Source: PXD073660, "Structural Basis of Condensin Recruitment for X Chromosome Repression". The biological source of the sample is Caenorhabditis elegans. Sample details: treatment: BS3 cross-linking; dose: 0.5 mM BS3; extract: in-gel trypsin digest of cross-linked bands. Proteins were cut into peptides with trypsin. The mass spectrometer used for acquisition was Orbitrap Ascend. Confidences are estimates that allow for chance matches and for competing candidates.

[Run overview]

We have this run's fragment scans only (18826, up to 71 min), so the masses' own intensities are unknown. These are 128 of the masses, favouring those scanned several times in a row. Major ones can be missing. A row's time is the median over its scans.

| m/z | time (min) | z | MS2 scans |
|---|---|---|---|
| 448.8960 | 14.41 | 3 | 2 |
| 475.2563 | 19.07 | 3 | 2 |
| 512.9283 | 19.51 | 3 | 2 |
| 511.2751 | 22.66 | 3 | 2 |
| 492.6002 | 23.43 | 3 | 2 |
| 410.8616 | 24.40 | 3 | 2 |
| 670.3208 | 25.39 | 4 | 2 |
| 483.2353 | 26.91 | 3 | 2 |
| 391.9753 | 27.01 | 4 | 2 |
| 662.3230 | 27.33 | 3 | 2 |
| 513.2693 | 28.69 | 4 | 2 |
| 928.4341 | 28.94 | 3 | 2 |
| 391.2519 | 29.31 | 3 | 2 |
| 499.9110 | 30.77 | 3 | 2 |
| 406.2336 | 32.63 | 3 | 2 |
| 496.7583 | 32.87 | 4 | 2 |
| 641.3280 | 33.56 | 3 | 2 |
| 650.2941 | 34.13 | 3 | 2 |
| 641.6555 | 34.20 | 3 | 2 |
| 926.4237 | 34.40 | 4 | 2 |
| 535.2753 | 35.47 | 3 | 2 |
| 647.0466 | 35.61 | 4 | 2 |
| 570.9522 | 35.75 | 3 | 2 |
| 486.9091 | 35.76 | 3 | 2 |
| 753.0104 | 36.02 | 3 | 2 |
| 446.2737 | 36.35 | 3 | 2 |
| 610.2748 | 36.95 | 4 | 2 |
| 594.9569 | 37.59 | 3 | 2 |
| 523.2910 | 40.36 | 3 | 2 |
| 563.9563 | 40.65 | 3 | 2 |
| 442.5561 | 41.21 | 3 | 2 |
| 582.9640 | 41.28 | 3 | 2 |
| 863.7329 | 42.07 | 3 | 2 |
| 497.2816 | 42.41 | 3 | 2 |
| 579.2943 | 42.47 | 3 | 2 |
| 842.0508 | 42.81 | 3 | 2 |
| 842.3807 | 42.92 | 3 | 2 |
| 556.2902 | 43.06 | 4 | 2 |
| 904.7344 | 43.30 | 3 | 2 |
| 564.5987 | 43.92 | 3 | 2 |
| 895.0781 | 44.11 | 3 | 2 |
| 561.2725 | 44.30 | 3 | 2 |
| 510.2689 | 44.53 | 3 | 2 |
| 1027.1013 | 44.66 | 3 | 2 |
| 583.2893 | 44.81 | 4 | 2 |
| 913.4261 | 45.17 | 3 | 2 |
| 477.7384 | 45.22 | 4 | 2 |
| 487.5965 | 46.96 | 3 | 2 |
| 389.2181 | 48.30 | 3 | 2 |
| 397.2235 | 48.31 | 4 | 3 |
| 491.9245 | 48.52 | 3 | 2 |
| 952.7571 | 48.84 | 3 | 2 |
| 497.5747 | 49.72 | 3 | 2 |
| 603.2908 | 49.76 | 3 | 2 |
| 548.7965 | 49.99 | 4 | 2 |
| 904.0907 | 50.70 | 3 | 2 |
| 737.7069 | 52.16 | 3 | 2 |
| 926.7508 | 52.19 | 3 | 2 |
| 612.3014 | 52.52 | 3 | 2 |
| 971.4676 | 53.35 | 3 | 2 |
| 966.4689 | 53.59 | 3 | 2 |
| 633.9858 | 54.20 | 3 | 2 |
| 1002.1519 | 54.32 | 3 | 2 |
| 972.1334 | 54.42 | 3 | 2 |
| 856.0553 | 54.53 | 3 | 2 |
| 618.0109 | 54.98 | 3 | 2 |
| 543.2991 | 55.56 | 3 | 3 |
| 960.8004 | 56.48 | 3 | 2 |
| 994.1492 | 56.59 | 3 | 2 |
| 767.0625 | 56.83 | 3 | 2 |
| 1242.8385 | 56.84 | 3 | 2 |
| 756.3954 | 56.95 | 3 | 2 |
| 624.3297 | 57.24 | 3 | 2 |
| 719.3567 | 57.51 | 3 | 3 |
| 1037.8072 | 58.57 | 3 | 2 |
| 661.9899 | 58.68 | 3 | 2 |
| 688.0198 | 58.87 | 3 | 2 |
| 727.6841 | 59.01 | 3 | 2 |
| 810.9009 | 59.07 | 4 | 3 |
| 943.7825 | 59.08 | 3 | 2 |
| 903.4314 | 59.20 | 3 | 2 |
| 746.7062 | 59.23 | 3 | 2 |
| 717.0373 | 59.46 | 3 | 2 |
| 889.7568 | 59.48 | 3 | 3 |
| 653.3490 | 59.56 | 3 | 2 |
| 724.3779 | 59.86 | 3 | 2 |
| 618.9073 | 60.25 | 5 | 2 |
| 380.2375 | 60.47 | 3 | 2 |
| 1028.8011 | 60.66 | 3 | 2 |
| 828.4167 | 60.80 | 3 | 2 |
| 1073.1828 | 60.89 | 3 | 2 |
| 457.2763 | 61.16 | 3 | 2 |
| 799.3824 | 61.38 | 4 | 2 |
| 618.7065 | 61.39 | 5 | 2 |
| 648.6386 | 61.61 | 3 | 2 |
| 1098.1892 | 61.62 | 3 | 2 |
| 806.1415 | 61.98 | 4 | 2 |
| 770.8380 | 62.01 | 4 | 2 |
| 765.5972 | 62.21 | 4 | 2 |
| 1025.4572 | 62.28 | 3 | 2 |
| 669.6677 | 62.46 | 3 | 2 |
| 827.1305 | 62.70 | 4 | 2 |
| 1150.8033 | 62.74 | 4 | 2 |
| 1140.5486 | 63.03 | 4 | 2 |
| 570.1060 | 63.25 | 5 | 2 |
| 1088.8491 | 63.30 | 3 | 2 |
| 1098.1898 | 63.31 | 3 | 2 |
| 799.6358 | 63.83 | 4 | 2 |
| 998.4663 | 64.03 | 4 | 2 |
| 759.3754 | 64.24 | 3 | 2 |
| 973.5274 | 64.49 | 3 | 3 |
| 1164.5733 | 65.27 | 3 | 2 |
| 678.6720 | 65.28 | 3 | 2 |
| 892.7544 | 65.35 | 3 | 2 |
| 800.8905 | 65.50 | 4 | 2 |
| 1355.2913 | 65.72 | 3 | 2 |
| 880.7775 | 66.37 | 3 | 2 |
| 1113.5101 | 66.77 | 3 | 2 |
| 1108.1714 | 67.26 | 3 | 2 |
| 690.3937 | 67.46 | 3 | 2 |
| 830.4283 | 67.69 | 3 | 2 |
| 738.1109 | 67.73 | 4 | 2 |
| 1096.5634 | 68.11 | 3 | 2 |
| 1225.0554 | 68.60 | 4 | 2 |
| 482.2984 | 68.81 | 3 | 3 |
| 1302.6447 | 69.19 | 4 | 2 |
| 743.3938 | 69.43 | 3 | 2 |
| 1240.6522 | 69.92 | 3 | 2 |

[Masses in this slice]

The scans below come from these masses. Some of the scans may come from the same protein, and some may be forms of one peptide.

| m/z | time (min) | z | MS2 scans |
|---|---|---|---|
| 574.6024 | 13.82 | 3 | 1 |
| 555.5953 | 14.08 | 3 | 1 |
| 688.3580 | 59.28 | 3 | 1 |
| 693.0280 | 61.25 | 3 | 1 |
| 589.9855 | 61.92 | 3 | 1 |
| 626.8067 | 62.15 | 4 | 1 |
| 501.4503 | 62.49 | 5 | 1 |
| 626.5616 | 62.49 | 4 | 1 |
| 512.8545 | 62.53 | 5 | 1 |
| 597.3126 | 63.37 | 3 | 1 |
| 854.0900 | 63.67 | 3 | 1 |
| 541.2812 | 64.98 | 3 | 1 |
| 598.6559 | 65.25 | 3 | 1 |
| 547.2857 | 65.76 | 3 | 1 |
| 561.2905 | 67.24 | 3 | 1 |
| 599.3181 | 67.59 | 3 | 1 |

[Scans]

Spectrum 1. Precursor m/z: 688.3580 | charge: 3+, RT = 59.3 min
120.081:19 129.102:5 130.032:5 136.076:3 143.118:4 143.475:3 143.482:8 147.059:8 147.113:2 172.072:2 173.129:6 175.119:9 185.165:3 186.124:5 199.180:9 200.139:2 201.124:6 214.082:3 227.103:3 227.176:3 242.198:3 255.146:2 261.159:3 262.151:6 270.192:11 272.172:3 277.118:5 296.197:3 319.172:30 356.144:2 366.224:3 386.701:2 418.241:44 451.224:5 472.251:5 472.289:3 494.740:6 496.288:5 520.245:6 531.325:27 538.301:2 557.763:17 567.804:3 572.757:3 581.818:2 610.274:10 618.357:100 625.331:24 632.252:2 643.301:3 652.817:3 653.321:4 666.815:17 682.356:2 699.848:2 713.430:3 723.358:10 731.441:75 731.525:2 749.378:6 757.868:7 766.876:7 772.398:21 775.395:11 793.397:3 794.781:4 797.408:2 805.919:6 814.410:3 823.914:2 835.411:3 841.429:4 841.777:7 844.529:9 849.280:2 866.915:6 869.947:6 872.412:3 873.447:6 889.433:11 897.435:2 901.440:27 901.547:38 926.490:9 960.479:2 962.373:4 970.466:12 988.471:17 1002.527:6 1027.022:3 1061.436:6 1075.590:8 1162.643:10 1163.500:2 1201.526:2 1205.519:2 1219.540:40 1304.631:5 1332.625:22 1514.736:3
Top hit: RIPEEFESC(pam)GLLSIVGSR (prob. 0.90)
From: Condensin complex subunit 1 (dpy-28, Q9U2M1)
Fragment matches: 175.119 y1 | 262.151 y2 | 319.172 y3 | 418.241 y4 | 531.325 y5 | 618.357 y6 | 731.441 y7 | 366.224 y7 2+ | 844.529 y8 | 901.547 y9 | 1075.590 y10 | 538.301 y10 2+ | 581.818 y11 2+ | 897.435 y16 2+ | 270.192 b2 | 496.288 b4 | 625.331 b5 | 772.398 b6 | 386.701 b6 2+ | 901.440 b7 | 451.224 b7 2+ | 988.471 b8 | 494.740 b8 2+ | 1219.540 b10 | 610.274 b10 2+ | 1332.625 b11 | 666.815 b11 2+ | 723.358 b12 2+ | 766.876 b13 2+ | 713.430 y7-H2O | 970.466 b8-H2O | 572.757 b9-H2O 2+ | 1201.526 b10-H2O | 1514.736 b13-H2O | 757.868 b13-H2O 2+ | 814.410 b14-H2O 2+ | 242.198 a2 | 873.447 a7 | 960.479 a8 | 1304.631 a11 | 682.356 p-H2O 3+ | 173.129 internal LS-CO | 199.180 internal LL-CO | 201.124 internal LS | 227.103 internal PE | 227.176 internal LL | 277.118 internal EF | 356.144 internal PEE | 632.252 internal PEEFE | 120.081 F immonium

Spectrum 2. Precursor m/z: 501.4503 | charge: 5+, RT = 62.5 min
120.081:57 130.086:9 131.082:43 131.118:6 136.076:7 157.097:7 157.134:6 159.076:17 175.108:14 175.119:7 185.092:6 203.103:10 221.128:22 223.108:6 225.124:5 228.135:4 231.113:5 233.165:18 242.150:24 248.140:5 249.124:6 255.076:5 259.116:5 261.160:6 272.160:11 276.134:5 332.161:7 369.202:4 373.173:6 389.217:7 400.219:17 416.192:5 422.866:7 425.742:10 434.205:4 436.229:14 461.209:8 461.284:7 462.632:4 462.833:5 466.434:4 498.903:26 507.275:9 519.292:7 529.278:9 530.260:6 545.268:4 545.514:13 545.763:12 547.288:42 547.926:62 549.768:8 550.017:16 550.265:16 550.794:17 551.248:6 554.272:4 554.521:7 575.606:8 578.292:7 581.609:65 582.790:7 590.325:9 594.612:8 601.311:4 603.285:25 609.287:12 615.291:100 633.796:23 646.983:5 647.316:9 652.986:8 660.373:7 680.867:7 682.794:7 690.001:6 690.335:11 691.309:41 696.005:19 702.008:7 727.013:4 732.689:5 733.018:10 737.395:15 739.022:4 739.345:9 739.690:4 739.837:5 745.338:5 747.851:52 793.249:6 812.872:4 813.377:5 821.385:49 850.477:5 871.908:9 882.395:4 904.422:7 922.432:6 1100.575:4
Top hit: SAIQFLTTFLDNNRHGHDFNR (prob. 0.99)
From: Condensin complex subunit 1 (dpy-28, Q9U2M1)
Fragment matches: 175.119 y1 | 436.229 y3 | 276.134 y4 2+ | 745.338 y6 | 373.173 y6 2+ | 882.395 y7 | 633.796 y10 2+ | 422.866 y10 3+ | 691.309 y11 2+ | 461.209 y11 3+ | 747.851 y12 2+ | 498.903 y12 3+ | 821.385 y13 2+ | 547.926 y13 3+ | 871.908 y14 2+ | 581.609 y14 3+ | 922.432 y15 2+ | 615.291 y15 3+ | 652.986 y16 3+ | 702.008 y17 3+ | 159.076 b2 | 272.160 b3 | 400.219 b4 | 547.288 b5 | 660.373 b6 | 690.001 b18 3+ | 739.022 b19 3+ | 682.794 y11-NH3 2+ | 739.345 y12-NH3 2+ | 812.872 y13-NH3 2+ | 529.278 b5-H2O | 530.260 b5-NH3 | 131.082 a2 | 519.292 a5 | 175.108 internal TT-CO | 185.092 internal TT-H2O | 203.103 internal TT | 221.128 internal TF-CO | 231.113 internal TF-H2O | 233.165 internal FL-CO | 242.150 internal IQ | 249.124 internal TF | 261.160 internal FL | 389.217 internal IQF | 120.081 F immonium | 690.335 b18 3+ isotope | 813.377 y13-NH3 2+ isotope

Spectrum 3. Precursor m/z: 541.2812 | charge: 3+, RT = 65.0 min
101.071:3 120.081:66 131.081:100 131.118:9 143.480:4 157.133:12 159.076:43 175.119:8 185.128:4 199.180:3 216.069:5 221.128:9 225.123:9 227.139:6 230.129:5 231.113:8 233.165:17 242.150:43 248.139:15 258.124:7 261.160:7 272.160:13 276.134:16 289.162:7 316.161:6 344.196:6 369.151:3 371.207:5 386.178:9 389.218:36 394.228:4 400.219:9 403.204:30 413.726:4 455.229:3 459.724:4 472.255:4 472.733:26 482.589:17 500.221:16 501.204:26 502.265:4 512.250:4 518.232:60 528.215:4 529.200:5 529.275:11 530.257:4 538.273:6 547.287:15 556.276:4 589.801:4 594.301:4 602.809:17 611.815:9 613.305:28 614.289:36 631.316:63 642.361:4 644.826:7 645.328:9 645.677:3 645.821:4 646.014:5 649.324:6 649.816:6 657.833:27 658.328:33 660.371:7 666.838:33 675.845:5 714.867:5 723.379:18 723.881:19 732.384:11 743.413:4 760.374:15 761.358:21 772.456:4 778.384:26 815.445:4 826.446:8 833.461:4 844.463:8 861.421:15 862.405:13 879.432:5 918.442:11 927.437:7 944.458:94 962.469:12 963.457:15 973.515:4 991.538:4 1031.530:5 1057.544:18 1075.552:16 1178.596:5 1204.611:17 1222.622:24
Against scan 2, this peptide measures about 881.39 Da lighter. Shared peaks include scan 2's b2, b3, b4, b5, b6 and y1.
Top hit: SAIQFLT(-h2o)TFLDNNR (prob. 0.55); SAIQFLTT(-h2o)FLDNNR (prob. 0.35)
Localization is not certain.
From: Condensin complex subunit 1 (dpy-28, Q9U2M1)
Fragment matches (top candidate): 175.119 y1 | 289.162 y2 | 403.204 y3 | 518.232 y4 | 631.316 y5 | 316.161 y5 2+ | 778.384 y6 | 879.432 y7 | 962.469 y8 | 1075.552 y9 | 1222.622 y10 | 611.815 y10 2+ | 675.845 y11 2+ | 732.384 y12 2+ | 159.076 b2 | 272.160 b3 | 400.219 b4 | 547.287 b5 | 660.371 b6 | 743.413 b7 | 844.463 b8 | 386.178 y3-NH3 | 500.221 y4-H2O | 501.204 y4-NH3 | 613.305 y5-H2O | 614.289 y5-NH3 | 760.374 y6-H2O | 761.358 y6-NH3 | 861.421 y7-H2O | 862.405 y7-NH3 | 944.458 y8-H2O | 472.733 y8-H2O 2+ | 1057.544 y9-H2O | 1204.611 y10-H2O | 602.809 y10-H2O 2+ | 666.838 y11-H2O 2+ | 723.379 y12-H2O 2+ | 529.275 b5-H2O | 530.257 b5-NH3 | 642.361 b6-H2O | 826.446 b8-H2O | 973.515 b9-H2O | 131.081 a2 | 157.133 internal AI-CO | 185.128 internal AI | 233.165 internal FL-CO | 242.150 internal IQ | 248.139 internal QF-CO | 261.160 internal FL | 276.134 internal QF | 344.196 internal FLT(-h2o) | 389.218 internal IQF | 472.255 internal QFLT(-h2o) | 101.071 Q immonium | 120.081 F immonium | 723.881 y12-H2O 2+ isotope

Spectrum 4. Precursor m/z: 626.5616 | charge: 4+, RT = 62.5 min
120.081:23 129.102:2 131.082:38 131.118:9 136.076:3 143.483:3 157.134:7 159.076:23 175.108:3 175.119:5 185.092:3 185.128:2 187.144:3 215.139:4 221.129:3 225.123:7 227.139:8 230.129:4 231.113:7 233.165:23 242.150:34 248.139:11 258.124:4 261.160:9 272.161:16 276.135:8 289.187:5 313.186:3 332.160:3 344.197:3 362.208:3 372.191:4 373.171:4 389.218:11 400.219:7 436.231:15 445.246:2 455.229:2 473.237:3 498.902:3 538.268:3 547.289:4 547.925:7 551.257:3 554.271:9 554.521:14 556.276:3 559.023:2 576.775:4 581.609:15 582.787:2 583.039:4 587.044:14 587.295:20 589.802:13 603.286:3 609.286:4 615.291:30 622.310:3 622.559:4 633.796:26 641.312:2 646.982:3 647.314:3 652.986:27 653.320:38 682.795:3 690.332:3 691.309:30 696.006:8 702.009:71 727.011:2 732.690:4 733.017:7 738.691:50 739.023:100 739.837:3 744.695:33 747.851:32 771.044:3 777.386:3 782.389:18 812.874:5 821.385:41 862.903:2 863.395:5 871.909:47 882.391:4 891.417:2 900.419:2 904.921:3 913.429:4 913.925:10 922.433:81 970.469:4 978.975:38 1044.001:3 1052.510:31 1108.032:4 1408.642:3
Same neutral mass as scan 2, at another charge and at about the same time. Shared peaks include that scan's y13 2+, y13 3+, y14 2+, y14 3+, y15 2+, y15 3+, y16 3+ and y17 3+.
Top hit: SAIQFLTTFLDNNRHGHDFNR (prob. 0.99)
From: Condensin complex subunit 1 (dpy-28, Q9U2M1)
Fragment matches: 175.119 y1 | 436.231 y3 | 551.257 y4 | 276.135 y4 2+ | 373.171 y6 2+ | 882.391 y7 | 576.775 y9 2+ | 633.796 y10 2+ | 691.309 y11 2+ | 747.851 y12 2+ | 498.902 y12 3+ | 821.385 y13 2+ | 547.925 y13 3+ | 871.909 y14 2+ | 581.609 y14 3+ | 922.433 y15 2+ | 615.291 y15 3+ | 978.975 y16 2+ | 652.986 y16 3+ | 1052.510 y17 2+ | 702.009 y17 3+ | 744.695 y18 3+ | 782.389 y19 3+ | 587.044 y19 4+ | 159.076 b2 | 272.161 b3 | 400.219 b4 | 547.289 b5 | 1108.032 b19 2+ | 739.023 b19 3+ | 682.795 y11-NH3 2+ | 812.874 y13-NH3 2+ | 862.903 y14-H2O 2+ | 863.395 y14-NH3 2+ | 913.429 y15-H2O 2+ | 913.925 y15-NH3 2+ | 970.469 y16-NH3 2+ | 1044.001 y17-NH3 2+ | 131.082 a2 | 622.310 p-NH3 4+ | 157.134 internal AI-CO | 185.128 internal AI | 187.144 internal LT-CO | 215.139 internal LT | 233.165 internal FL-CO | 242.150 internal IQ | 261.160 internal FL | 313.186 internal AIQ | 344.197 internal FLT-H2O | 362.208 internal FLT | 389.218 internal IQF | 120.081 F immonium | 587.295 y19 4+ isotope | 622.559 p-NH3 4+ isotope | 653.320 y16 3+ isotope

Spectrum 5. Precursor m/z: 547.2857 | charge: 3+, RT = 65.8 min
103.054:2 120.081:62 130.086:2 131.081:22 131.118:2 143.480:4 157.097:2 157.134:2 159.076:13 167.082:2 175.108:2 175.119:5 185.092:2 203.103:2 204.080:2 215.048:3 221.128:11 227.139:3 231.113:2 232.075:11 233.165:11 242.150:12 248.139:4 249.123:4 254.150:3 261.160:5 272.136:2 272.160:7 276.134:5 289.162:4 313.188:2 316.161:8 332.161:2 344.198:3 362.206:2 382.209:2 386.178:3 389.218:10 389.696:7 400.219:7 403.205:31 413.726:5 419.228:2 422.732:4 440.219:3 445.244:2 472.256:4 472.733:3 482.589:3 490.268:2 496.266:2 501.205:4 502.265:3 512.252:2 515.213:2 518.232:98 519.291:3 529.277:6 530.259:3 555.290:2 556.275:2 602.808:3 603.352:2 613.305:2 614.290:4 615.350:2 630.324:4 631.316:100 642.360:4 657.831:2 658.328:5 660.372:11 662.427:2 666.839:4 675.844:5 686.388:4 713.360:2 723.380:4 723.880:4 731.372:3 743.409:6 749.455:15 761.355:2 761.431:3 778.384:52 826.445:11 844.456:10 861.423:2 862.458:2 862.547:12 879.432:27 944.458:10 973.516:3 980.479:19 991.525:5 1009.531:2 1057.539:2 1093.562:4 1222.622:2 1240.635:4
Relative to scan 2, the neutral mass is about 863.38 Da lighter. The peaks in common include scan 2's b2, b3, b4, b6 and y1. Moved by the same mass, divided by the ion's charge: scan 2's y12 2+ to 316.161 (y5 2+ here), y13 2+ to 389.696 (y6 2+ here), y14 2+ to 440.219 (y7 2+ here).
Top hit: SAIQFLTTFLDNNR (prob. 0.99)
From: Condensin complex subunit 1 (dpy-28, Q9U2M1)
Fragment matches: 175.119 y1 | 289.162 y2 | 403.205 y3 | 518.232 y4 | 631.316 y5 | 316.161 y5 2+ | 778.384 y6 | 389.696 y6 2+ | 879.432 y7 | 440.219 y7 2+ | 980.479 y8 | 1093.562 y9 | 1240.635 y10 | 159.076 b2 | 272.160 b3 | 400.219 b4 | 660.372 b6 | 1009.531 b9 | 272.136 y2-NH3 | 386.178 y3-NH3 | 501.205 y4-NH3 | 613.305 y5-H2O | 614.290 y5-NH3 | 761.355 y6-NH3 | 861.423 y7-H2O | 1222.622 y10-H2O | 675.844 y11-H2O 2+ | 254.150 b3-H2O | 382.209 b4-H2O | 529.277 b5-H2O | 530.259 b5-NH3 | 642.360 b6-H2O | 743.409 b7-H2O | 844.456 b8-H2O | 991.525 b9-H2O | 131.081 a2 | 175.108 internal TT-CO | 185.092 internal TT-H2O | 203.103 internal TT | 221.128 internal TF-CO | 231.113 internal TF-H2O | 233.165 internal FL-CO | 242.150 internal IQ | 248.139 internal QF-CO | 249.123 internal TF | 261.160 internal FL | 276.134 internal QF | 313.188 internal AIQ | 344.198 internal FLT-H2O | 362.206 internal FLT | 389.218 internal IQF | 490.268 internal QFLT | 120.081 F immonium

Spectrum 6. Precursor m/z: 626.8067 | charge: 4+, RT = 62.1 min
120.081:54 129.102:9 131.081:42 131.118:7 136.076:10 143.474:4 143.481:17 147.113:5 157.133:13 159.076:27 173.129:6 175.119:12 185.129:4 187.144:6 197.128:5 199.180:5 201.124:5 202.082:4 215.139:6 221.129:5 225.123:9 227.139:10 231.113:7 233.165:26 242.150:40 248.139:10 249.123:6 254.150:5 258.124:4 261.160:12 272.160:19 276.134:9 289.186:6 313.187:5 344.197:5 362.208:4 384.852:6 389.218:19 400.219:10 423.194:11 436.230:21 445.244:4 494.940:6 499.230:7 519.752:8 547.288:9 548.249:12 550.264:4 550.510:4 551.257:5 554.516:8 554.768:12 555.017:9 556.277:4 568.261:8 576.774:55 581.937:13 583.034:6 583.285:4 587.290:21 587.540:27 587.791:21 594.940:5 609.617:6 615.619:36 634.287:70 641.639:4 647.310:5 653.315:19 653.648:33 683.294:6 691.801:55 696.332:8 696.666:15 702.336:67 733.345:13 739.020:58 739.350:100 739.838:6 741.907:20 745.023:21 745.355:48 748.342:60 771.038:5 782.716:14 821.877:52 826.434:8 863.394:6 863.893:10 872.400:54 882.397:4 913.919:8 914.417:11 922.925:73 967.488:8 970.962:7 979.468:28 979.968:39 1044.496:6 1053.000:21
Relative to scan 4, this peptide measures about 0.98 Da heavier. The peaks in common include scan 4's b4, b5, y1, y3, y4, y4 2+, y7 and y9 2+. Moved by the same mass, divided by the ion's charge: that scan's b19 3+ to 739.350, y10 2+ to 634.287, y11 2+ to 691.801, y12 2+ to 748.342, y12 3+ to 499.230.
Top hit: SAIQFLTTFLDN(deam)NRHGHDFNR (prob. 0.95); SAIQFLTTFLDNN(deam)RHGHDFNR (prob. 0.05)
Localization is not certain.
From: Condensin complex subunit 1 (dpy-28, Q9U2M1)
Fragment matches (top candidate): 175.119 y1 | 436.230 y3 | 551.257 y4 | 276.134 y4 2+ | 882.397 y7 | 519.752 y8 2+ | 576.774 y9 2+ | 384.852 y9 3+ | 634.287 y10 2+ | 423.194 y10 3+ | 691.801 y11 2+ | 748.342 y12 2+ | 499.230 y12 3+ | 821.877 y13 2+ | 548.249 y13 3+ | 872.400 y14 2+ | 581.937 y14 3+ | 922.925 y15 2+ | 615.619 y15 3+ | 979.468 y16 2+ | 653.315 y16 3+ | 1053.000 y17 2+ | 702.336 y17 3+ | 745.023 y18 3+ | 782.716 y19 3+ | 587.290 y19 4+ | 159.076 b2 | 272.160 b3 | 400.219 b4 | 547.288 b5 | 739.350 b19 3+ | 568.261 y9-NH3 2+ | 683.294 y11-NH3 2+ | 863.394 y14-H2O 2+ | 863.893 y14-NH3 2+ | 913.919 y15-H2O 2+ | 914.417 y15-NH3 2+ | 970.962 y16-NH3 2+ | 1044.496 y17-NH3 2+ | 254.150 b3-H2O | 131.081 a2 | 157.133 internal AI-CO | 185.129 internal AI | 187.144 internal LT-CO | 197.128 internal LT-H2O | 215.139 internal LT | 221.129 internal TF-CO | 231.113 internal TF-H2O | 233.165 internal FL-CO | 242.150 internal IQ | 249.123 internal TF | 261.160 internal FL | 313.187 internal AIQ | 344.197 internal FLT-H2O | 362.208 internal FLT | 389.218 internal IQF | 120.081 F immonium | 587.540 y19 4+ isotope | 587.791 y19 4+ 2nd isotope | 653.648 y16 3+ isotope | 745.355 y18 3+ isotope | 979.968 y16 2+ isotope

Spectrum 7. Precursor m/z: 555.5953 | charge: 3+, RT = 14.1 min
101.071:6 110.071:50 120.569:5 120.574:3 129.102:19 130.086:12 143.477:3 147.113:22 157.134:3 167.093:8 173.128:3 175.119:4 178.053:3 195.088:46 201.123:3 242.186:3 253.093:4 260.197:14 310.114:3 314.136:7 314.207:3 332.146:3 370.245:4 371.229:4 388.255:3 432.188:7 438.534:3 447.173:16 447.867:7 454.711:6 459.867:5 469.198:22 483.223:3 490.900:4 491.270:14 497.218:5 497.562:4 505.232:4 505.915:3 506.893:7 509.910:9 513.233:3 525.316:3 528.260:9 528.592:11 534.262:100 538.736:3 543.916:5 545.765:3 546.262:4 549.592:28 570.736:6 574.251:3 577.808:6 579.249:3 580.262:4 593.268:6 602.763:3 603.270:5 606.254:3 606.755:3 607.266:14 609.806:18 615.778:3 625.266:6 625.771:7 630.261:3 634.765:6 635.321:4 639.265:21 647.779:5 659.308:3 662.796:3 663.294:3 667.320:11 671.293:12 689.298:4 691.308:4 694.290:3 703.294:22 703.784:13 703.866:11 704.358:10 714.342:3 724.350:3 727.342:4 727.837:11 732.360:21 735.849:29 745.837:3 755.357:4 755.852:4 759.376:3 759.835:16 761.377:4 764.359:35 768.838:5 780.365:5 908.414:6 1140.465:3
Top hit: HGHDFNREM(ox)HQLK (prob. 0.99)
From: Condensin complex subunit 1 (dpy-28, Q9U2M1)
Fragment matches: 147.113 y1 | 260.197 y2 | 388.255 y3 | 525.316 y4 | 609.806 y9 2+ | 667.320 y10 2+ | 735.849 y11 2+ | 490.900 y11 3+ | 764.359 y12 2+ | 509.910 y12 3+ | 195.088 b2 | 332.146 b3 | 447.173 b4 | 497.218 b8 2+ | 1140.465 b9 | 570.736 b9 2+ | 639.265 b10 2+ | 703.294 b11 2+ | 759.835 b12 2+ | 129.102 y1-H2O | 130.086 y1-NH3 | 242.186 y2-H2O | 370.245 y3-H2O | 371.229 y3-NH3 | 577.808 y9-CH4SO 2+ | 635.321 y10-CH4SO 2+ | 727.342 y11-NH3 2+ | 732.360 y12-CH4SO 2+ | 755.357 y12-H2O 2+ | 755.852 y12-NH3 2+ | 314.136 b3-H2O | 630.261 b10-H2O 2+ | 694.290 b11-H2O 2+ | 167.093 a2 | 534.262 p-CH4SO 3+ | 549.592 p-H2O 3+ | 253.093 internal HD | 310.114 internal GHD | 101.071 Q immonium | 110.071 H immonium

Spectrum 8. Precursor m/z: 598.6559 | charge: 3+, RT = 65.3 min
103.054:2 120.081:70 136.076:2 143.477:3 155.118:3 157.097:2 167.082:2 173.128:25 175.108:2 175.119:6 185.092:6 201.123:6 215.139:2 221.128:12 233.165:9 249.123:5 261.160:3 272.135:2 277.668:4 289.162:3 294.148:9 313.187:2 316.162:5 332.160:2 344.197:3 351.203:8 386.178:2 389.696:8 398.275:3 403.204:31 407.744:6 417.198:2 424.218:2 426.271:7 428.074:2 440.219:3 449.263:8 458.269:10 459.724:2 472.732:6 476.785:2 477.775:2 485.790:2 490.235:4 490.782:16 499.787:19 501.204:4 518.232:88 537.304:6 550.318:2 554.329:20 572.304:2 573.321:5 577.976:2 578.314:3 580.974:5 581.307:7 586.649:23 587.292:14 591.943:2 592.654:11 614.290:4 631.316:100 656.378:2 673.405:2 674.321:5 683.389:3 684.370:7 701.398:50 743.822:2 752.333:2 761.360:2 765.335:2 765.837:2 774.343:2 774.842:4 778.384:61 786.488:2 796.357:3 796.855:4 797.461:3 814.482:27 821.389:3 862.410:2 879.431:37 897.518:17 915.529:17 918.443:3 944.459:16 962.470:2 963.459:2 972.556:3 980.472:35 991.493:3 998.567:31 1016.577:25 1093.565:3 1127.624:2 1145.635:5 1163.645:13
Compared with scan 5, the neutral mass is about 154.11 Da heavier. Shared peaks include that scan's y5, y5 2+, y6, y6 2+, y7, y7 2+, y8 and y9. Shifted by that mass: that scan's b2 to 313.187 (b3 here), b3 to 426.271 (b4 here), b4 to 554.329 (b5 here), b6 to 814.482 (b7 here), b9 to 1163.645 (b10 here).
Top hit: (+26)-KSAIQFLTTFLDNNR (prob. 0.80)
From: Condensin complex subunit 1 (dpy-28, Q9U2M1), if the peptide is right
Fragment matches: 175.119 y1 | 289.162 y2 | 403.204 y3 | 518.232 y4 | 631.316 y5 | 316.162 y5 2+ | 778.384 y6 | 389.696 y6 2+ | 879.431 y7 | 440.219 y7 2+ | 980.472 y8 | 1093.565 y9 | 155.118 b1 | 313.187 b3 | 157.097 b3 2+ | 426.271 b4 | 554.329 b5 | 277.668 b5 2+ | 701.398 b6 | 351.203 b6 2+ | 814.482 b7 | 407.744 b7 2+ | 915.529 b8 | 458.269 b8 2+ | 1016.577 b9 | 1163.645 b10 | 272.135 y2-NH3 | 386.178 y3-NH3 | 501.204 y4-NH3 | 614.290 y5-NH3 | 761.360 y6-NH3 | 862.410 y7-NH3 | 962.470 y8-H2O | 963.459 y8-NH3 | 537.304 b5-NH3 | 683.389 b6-H2O | 684.370 b6-NH3 | 797.461 b7-NH3 | 897.518 b8-H2O | 449.263 b8-H2O 2+ | 998.567 b9-H2O | 499.787 b9-H2O 2+ | 1145.635 b10-H2O | 573.321 b10-H2O 2+ | 398.275 a4 | 673.405 a6 | 786.488 a7 | 592.654 p-H2O 3+ | 215.139 internal LT | 221.128 internal TF-CO | 233.165 internal FL-CO | 249.123 internal TF | 261.160 internal FL | 120.081 F immonium

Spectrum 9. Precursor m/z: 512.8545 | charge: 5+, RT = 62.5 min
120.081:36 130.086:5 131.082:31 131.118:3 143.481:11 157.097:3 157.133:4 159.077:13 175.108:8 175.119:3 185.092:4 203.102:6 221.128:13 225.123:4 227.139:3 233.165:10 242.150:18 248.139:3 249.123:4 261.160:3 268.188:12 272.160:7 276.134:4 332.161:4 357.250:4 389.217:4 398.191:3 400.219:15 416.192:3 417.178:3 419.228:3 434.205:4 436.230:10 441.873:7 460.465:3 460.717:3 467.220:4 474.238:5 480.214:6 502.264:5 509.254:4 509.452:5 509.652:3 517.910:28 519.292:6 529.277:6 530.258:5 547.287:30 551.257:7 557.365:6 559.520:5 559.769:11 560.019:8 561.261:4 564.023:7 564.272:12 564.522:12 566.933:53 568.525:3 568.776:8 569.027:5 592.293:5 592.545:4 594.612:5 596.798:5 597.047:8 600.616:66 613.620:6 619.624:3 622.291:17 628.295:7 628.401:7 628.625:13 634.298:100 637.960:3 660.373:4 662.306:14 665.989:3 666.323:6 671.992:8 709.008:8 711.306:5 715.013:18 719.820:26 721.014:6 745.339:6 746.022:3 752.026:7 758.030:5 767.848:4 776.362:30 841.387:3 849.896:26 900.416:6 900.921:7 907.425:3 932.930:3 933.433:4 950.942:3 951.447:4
Top hit: SAIQFLTTFLDNNRH(cam)GHDFNR (prob. 0.40); SAIQFLTTFLDNNRHGH(cam)DFNR (prob. 0.30)
Localization is not certain.
From: Condensin complex subunit 1 (dpy-28, Q9U2M1), if the peptide is right
Fragment matches (top candidate): 175.119 y1 | 436.230 y3 | 551.257 y4 | 276.134 y4 2+ | 745.339 y6 | 662.306 y10 2+ | 441.873 y10 3+ | 719.820 y11 2+ | 480.214 y11 3+ | 776.362 y12 2+ | 517.910 y12 3+ | 849.896 y13 2+ | 566.933 y13 3+ | 900.416 y14 2+ | 600.616 y14 3+ | 950.942 y15 2+ | 634.298 y15 3+ | 671.992 y16 3+ | 721.014 y17 3+ | 159.077 b2 | 272.160 b3 | 400.219 b4 | 547.287 b5 | 660.373 b6 | 709.008 b18 3+ | 758.030 b19 3+ | 711.306 y11-NH3 2+ | 767.848 y12-NH3 2+ | 841.387 y13-NH3 2+ | 529.277 b5-H2O | 530.258 b5-NH3 | 131.082 a2 | 519.292 a5 | 509.254 p-H2O 5+ | 509.452 p-NH3 5+ | 175.108 internal TT-CO | 185.092 internal TT-H2O | 203.102 internal TT | 221.128 internal TF-CO | 233.165 internal FL-CO | 242.150 internal IQ | 249.123 internal TF | 261.160 internal FL | 389.217 internal IQF | 120.081 F immonium | 509.652 p-NH3 5+ isotope | 900.921 y14 2+ isotope | 951.447 y15 2+ isotope

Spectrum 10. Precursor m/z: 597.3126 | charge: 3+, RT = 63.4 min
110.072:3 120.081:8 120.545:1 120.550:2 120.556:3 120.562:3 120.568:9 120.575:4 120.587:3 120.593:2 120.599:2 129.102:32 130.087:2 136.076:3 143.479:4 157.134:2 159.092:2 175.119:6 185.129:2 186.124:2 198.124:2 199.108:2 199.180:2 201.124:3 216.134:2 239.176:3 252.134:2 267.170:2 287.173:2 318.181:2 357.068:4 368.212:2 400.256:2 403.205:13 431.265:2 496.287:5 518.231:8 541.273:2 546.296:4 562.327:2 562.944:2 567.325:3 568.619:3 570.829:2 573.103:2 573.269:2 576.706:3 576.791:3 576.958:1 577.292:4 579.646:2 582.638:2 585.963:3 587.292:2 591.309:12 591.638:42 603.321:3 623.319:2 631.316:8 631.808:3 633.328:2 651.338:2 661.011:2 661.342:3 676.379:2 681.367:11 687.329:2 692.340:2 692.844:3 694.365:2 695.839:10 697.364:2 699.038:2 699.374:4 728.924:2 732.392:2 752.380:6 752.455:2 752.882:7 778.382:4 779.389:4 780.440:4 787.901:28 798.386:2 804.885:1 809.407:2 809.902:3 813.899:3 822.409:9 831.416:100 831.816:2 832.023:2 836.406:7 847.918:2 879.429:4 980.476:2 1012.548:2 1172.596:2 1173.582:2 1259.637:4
Top hit: none found

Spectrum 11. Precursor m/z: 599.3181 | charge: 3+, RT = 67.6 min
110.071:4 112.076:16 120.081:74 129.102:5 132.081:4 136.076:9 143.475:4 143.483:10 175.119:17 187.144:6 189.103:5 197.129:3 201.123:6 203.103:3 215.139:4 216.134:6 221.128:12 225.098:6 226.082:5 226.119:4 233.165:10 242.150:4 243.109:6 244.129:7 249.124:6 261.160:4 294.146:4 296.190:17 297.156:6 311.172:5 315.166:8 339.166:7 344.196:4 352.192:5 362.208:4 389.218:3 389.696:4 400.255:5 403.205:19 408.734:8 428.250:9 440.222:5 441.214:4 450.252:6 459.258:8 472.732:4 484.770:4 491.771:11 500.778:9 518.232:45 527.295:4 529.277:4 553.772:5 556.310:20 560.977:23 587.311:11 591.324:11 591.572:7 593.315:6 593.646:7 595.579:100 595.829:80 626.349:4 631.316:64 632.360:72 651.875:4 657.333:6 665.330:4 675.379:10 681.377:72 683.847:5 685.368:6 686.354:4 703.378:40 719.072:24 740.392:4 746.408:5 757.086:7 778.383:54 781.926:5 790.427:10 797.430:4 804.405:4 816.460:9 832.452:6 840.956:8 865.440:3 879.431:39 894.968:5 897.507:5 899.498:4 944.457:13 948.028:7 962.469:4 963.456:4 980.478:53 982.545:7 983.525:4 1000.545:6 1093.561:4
Against scan 5, this peptide measures about 156.10 Da heavier. The peaks in common include that scan's y4, y5, y6, y6 2+, y7, y7 2+, y8 and y9. Shifted by that mass: that scan's b2 to 315.166 (b3 here), b3 to 428.250 (b4 here), b4 to 556.310 (b5 here), b6 to 816.460 (b7 here).
Top hit: KS(fo)AIQFLTTFLDNNR (prob. 0.60); K(fo)SAIQFLTTFLDNNR (prob. 0.25)
Localization is not certain.
From: Condensin complex subunit 1 (dpy-28, Q9U2M1)
Fragment matches (top candidate): 175.119 y1 | 403.205 y3 | 518.232 y4 | 631.316 y5 | 778.383 y6 | 389.696 y6 2+ | 879.431 y7 | 440.222 y7 2+ | 980.478 y8 | 1093.561 y9 | 244.129 b2 | 315.166 b3 | 428.250 b4 | 556.310 b5 | 703.378 b6 | 352.192 b6 2+ | 816.460 b7 | 408.734 b7 2+ | 459.258 b8 2+ | 962.469 y8-H2O | 963.456 y8-NH3 | 226.119 b2-H2O | 297.156 b3-H2O | 685.368 b6-H2O | 686.354 b6-NH3 | 899.498 b8-H2O | 450.252 b8-H2O 2+ | 1000.545 b9-H2O | 500.778 b9-H2O 2+ | 216.134 a2 | 400.255 a4 | 675.379 a6 | 593.315 p-H2O 3+ | 593.646 p-NH3 3+ | 187.144 internal LT-CO | 197.129 internal LT-H2O | 203.103 internal TT | 215.139 internal LT | 221.128 internal TF-CO | 233.165 internal FL-CO | 242.150 internal IQ | 249.124 internal TF | 261.160 internal FL | 344.196 internal FLT-H2O | 362.208 internal FLT | 389.218 internal IQF | 120.081 F immonium

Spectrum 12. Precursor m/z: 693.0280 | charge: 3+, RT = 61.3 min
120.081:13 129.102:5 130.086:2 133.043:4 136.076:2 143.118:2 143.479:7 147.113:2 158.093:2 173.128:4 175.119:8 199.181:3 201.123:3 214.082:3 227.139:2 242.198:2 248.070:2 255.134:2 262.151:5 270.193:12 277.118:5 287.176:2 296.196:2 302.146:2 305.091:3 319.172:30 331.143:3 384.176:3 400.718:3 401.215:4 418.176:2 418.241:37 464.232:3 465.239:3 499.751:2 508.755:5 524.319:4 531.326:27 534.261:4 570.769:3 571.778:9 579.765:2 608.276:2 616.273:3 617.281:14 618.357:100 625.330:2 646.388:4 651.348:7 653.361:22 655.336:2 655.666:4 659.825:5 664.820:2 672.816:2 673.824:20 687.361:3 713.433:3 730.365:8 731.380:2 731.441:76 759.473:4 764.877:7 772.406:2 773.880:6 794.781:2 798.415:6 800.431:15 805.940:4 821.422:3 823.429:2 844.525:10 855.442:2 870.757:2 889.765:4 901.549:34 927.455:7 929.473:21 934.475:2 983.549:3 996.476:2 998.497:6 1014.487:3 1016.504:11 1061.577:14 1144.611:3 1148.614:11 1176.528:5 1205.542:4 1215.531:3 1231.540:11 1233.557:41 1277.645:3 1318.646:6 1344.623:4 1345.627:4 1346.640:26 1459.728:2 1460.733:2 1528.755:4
Top hit: R(me2)IPEEFESC(cam)GLLSIVGSR (prob. 0.45)
From: Condensin complex subunit 1 (dpy-28, Q9U2M1), if the peptide is right
Fragment matches: 175.119 y1 | 262.151 y2 | 319.172 y3 | 418.241 y4 | 531.326 y5 | 618.357 y6 | 731.441 y7 | 844.525 y8 | 901.549 y9 | 1061.577 y10 | 1148.614 y11 | 1277.645 y12 | 524.319 b4 | 653.361 b5 | 800.431 b6 | 400.718 b6 2+ | 929.473 b7 | 465.239 b7 2+ | 1016.504 b8 | 508.755 b8 2+ | 1176.528 b9 | 1233.557 b10 | 617.281 b10 2+ | 1346.640 b11 | 673.824 b11 2+ | 1459.728 b12 | 730.365 b12 2+ | 773.880 b13 2+ | 158.093 y1-NH3 | 302.146 y3-NH3 | 401.215 y4-NH3 | 713.433 y7-H2O | 998.497 b8-H2O | 499.751 b8-H2O 2+ | 579.765 b9-H2O 2+ | 608.276 b10-H2O 2+ | 664.820 b11-H2O 2+ | 1528.755 b13-H2O | 764.877 b13-H2O 2+ | 821.422 b14-H2O 2+ | 1318.646 a11 | 173.128 internal LS-CO | 201.123 internal LS | 248.070 internal SC(cam) | 277.118 internal EF | 305.091 internal SC(cam)G | 331.143 internal C(cam)GL | 418.176 internal SC(cam)GL | 120.081 F immonium | 133.043 C(cam) immonium | 1460.733 b12 isotope

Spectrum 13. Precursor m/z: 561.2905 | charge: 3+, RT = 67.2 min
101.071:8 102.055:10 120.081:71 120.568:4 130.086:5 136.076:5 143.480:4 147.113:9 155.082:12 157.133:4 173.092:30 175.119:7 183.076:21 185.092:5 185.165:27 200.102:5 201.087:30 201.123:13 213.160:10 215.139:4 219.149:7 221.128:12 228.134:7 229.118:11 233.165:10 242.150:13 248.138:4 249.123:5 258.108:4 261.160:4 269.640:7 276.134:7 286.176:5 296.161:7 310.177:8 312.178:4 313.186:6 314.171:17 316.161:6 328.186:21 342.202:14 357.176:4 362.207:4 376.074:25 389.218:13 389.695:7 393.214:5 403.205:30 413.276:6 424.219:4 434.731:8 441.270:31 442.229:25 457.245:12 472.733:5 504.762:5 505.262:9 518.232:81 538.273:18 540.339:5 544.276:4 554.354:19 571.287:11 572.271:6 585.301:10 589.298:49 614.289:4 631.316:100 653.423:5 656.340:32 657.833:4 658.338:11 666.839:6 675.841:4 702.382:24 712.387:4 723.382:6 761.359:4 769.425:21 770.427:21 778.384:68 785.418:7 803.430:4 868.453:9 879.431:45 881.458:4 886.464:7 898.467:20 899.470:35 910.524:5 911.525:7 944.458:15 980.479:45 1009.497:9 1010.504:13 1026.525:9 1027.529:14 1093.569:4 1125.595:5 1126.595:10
Compared with scan 5, this peptide measures about 42.01 Da heavier. Shared peaks include that scan's y4, y5, y5 2+, y6, y6 2+, y7, y8 and y9. Shifted by that mass: scan 5's b2 to 201.087, b3 to 314.171, b4 to 442.229, b6 to 702.382.
Top hit: (ac)-SAIQFLTTFLDNNR (prob. 0.80)
From: Condensin complex subunit 1 (dpy-28, Q9U2M1), if the peptide is right
Fragment matches: 175.119 y1 | 403.205 y3 | 518.232 y4 | 631.316 y5 | 316.161 y5 2+ | 778.384 y6 | 389.695 y6 2+ | 879.431 y7 | 980.479 y8 | 1093.569 y9 | 201.087 b2 | 314.171 b3 | 442.229 b4 | 589.298 b5 | 702.382 b6 | 803.430 b7 | 614.289 y5-NH3 | 761.359 y6-NH3 | 675.841 y11-H2O 2+ | 183.076 b2-H2O | 296.161 b3-H2O | 424.219 b4-H2O | 571.287 b5-H2O | 572.271 b5-NH3 | 785.418 b7-H2O | 886.464 b8-H2O | 102.055 a1 | 173.092 a2 | 286.176 a3 | 201.123 internal LD-CO | 215.139 internal LT | 221.128 internal TF-CO | 229.118 internal LD | 233.165 internal FL-CO | 242.150 internal IQ | 248.138 internal QF-CO | 249.123 internal TF | 261.160 internal FL | 276.134 internal QF | 313.186 internal AIQ | 362.207 internal FLT | 389.218 internal IQF | 101.071 Q immonium | 120.081 F immonium

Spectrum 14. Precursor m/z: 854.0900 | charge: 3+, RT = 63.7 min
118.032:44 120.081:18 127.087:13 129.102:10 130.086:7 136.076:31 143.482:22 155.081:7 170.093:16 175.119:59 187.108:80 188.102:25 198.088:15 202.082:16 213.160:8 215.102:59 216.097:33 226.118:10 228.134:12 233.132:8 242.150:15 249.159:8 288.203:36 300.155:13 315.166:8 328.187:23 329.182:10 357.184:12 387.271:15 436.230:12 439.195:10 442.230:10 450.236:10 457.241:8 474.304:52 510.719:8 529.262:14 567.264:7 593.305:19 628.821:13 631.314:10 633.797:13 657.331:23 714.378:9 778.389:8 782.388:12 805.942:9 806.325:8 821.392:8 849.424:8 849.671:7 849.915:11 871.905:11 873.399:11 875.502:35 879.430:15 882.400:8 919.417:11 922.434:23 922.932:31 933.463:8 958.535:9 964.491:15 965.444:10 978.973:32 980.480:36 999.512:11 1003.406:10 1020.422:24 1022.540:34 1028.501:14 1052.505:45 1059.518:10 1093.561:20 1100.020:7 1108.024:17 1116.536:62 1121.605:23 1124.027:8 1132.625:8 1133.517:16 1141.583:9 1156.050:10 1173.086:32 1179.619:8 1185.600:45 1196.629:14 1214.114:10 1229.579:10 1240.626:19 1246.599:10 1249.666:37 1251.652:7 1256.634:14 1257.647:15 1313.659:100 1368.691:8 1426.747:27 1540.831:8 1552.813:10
Relative to scan 4, this peptide measures about 57.03 Da heavier. The peaks in common include scan 4's y7, y10 2+, y13 2+, y14 2+, y15 2+, y16 2+, y17 2+ and y19 3+. Moved by the same mass: scan 4's b3 to 329.182, b4 to 457.241.
Top hit: (cam)-SAIQFLTTFLDNNRHGHDFNR (prob. 0.65)
From: Condensin complex subunit 1 (dpy-28, Q9U2M1), if the peptide is right
Fragment matches: 175.119 y1 | 436.230 y3 | 882.400 y7 | 633.797 y10 2+ | 821.392 y13 2+ | 871.905 y14 2+ | 922.434 y15 2+ | 978.973 y16 2+ | 1052.505 y17 2+ | 1116.536 y18 2+ | 1173.086 y19 2+ | 782.388 y19 3+ | 216.097 b2 | 329.182 b3 | 457.241 b4 | 1179.619 b10 | 1108.024 y18-NH3 2+ | 198.088 b2-H2O | 188.102 a2 | 120.081 F immonium | 922.932 y15 2+ isotope

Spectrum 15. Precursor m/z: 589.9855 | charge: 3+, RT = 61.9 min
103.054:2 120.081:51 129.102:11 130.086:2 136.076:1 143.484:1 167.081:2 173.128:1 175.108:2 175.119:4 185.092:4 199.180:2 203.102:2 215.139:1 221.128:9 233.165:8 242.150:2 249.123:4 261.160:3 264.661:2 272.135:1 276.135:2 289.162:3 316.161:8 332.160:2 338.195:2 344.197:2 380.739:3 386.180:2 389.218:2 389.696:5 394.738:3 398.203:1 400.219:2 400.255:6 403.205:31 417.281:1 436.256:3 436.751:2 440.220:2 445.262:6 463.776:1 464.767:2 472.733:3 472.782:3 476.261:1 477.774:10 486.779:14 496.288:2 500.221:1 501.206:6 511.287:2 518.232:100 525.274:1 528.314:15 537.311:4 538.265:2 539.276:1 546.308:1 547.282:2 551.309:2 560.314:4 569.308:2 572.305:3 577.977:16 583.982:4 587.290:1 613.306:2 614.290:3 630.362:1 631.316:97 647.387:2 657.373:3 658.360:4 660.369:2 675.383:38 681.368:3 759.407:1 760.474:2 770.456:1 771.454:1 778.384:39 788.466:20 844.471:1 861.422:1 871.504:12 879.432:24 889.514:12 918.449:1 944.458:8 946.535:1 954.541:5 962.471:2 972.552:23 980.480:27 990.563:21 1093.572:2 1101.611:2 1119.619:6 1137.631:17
Compared with scan 5, this peptide measures about 128.10 Da heavier. Shared peaks include scan 5's y5, y5 2+, y6, y6 2+, y7, y7 2+, y8 and y9. Moved by the same mass: that scan's b3 to 400.255 (b4 here), b4 to 528.314 (b5 here), b6 to 788.466 (b7 here), b9 to 1137.631 (b10 here).
Top hit: KSAIQFLTTFLDNNR (prob. 0.99)
From: Condensin complex subunit 1 (dpy-28, Q9U2M1)
Fragment matches: 175.119 y1 | 289.162 y2 | 403.205 y3 | 518.232 y4 | 631.316 y5 | 316.161 y5 2+ | 778.384 y6 | 389.696 y6 2+ | 879.432 y7 | 440.220 y7 2+ | 980.480 y8 | 1093.572 y9 | 547.282 y9 2+ | 400.255 b4 | 528.314 b5 | 264.661 b5 2+ | 675.383 b6 | 338.195 b6 2+ | 788.466 b7 | 394.738 b7 2+ | 889.514 b8 | 445.262 b8 2+ | 990.563 b9 | 1137.631 b10 | 272.135 y2-NH3 | 386.180 y3-NH3 | 500.221 y4-H2O | 501.206 y4-NH3 | 613.306 y5-H2O | 614.290 y5-NH3 | 861.422 y7-H2O | 962.471 y8-H2O | 511.287 b5-NH3 | 657.373 b6-H2O | 658.360 b6-NH3 | 770.456 b7-H2O | 871.504 b8-H2O | 436.256 b8-H2O 2+ | 436.751 b8-NH3 2+ | 972.552 b9-H2O | 486.779 b9-H2O 2+ | 1119.619 b10-H2O | 560.314 b10-H2O 2+ | 647.387 a6 | 760.474 a7 | 583.982 p-H2O 3+ | 175.108 internal TT-CO | 185.092 internal TT-H2O | 203.102 internal TT | 215.139 internal LT | 221.128 internal TF-CO | 233.165 internal FL-CO | 242.150 internal IQ | 249.123 internal TF | 261.160 internal FL | 276.135 internal QF | 389.218 internal IQF | 400.219 internal SAIQ | 120.081 F immonium

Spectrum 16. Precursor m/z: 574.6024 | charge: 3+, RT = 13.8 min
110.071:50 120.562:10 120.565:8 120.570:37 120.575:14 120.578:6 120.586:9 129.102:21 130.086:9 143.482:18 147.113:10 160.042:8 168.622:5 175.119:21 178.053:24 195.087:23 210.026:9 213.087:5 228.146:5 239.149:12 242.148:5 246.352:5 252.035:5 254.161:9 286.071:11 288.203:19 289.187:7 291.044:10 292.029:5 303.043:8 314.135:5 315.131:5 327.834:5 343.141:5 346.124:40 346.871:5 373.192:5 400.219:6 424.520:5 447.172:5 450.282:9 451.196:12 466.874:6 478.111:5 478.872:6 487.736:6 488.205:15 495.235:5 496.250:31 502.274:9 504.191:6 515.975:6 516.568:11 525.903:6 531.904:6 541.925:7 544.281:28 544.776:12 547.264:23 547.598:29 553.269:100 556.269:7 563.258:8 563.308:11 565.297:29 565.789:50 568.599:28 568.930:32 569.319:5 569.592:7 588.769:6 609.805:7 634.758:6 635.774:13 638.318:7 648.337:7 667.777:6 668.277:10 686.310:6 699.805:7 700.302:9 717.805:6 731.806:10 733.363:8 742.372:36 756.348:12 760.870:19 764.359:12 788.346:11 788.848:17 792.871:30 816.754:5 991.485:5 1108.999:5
Top hit: HGHDFNREM(ox)H(cam)QLK (prob. 0.40); HGHDFNRE(cam)M(ox)HQLK (prob. 0.15); HGHD(cam)FNREM(ox)HQLK (prob. 0.10)
Localization is not certain.
From: Condensin complex subunit 1 (dpy-28, Q9U2M1), if the peptide is right
Fragment matches (top candidate): 147.113 y1 | 638.318 y9 2+ | 764.359 y11 2+ | 792.871 y12 2+ | 195.087 b2 | 447.172 b4 | 667.777 b10 2+ | 731.806 b11 2+ | 788.346 b12 2+ | 129.102 y1-H2O | 130.086 y1-NH3 | 556.269 y8-NH3 2+ | 760.870 y12-CH4SO 2+ | 314.135 b3-H2O | 553.269 p-CH4SO 3+ | 568.599 p-H2O 3+ | 568.930 p-NH3 3+ | 547.264 internal FNRE | 110.071 H immonium | 788.848 b12 2+ isotope

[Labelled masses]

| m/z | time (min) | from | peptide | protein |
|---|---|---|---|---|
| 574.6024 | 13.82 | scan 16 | HGHDFNREM(ox)H(cam)QLK (only a guess) | dpy-28, if the peptide is right |
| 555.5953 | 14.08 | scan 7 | HGHDFNREM(ox)HQLK | dpy-28 |
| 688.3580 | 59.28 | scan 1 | RIPEEFESC(pam)GLLSIVGSR | dpy-28 |
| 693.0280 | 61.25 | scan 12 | R(me2)IPEEFESC(cam)GLLSIVGSR (only a guess) | dpy-28, if the peptide is right |
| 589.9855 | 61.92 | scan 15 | KSAIQFLTTFLDNNR | dpy-28 |
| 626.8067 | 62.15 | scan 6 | SAIQFLTTFLDN(deam)NRHGHDFNR (site uncertain) | dpy-28 |
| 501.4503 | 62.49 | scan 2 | SAIQFLTTFLDNNRHGHDFNR | dpy-28 |
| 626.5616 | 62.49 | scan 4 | SAIQFLTTFLDNNRHGHDFNR | dpy-28 |
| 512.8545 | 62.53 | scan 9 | SAIQFLTTFLDNNRH(cam)GHDFNR (only a guess) | dpy-28, if the peptide is right |
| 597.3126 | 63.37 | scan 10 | unknown | - |
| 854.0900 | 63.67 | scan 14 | (cam)-SAIQFLTTFLDNNRHGHDFNR (uncertain) | dpy-28, if the peptide is right |
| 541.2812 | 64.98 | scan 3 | SAIQFLT(-h2o)TFLDNNR (site uncertain) | dpy-28 |
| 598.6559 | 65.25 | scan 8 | (+26)-KSAIQFLTTFLDNNR (uncertain) | dpy-28, if the peptide is right |
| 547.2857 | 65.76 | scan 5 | SAIQFLTTFLDNNR | dpy-28 |
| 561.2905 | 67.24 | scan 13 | (ac)-SAIQFLTTFLDNNR (uncertain) | dpy-28, if the peptide is right |
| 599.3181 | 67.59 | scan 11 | KS(fo)AIQFLTTFLDNNR (site uncertain) | dpy-28 |

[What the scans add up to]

- Scans 1, 2, 3, 4, 5, 6, 7, 11 and 15: 5 peptides of Condensin complex subunit 1 (dpy-28, Q9U2M1). These scans cover residues 460-477 and 487-514 of its 1499 residues. Scans 8, 9, 12, 13, 14 and 16 may belong here too.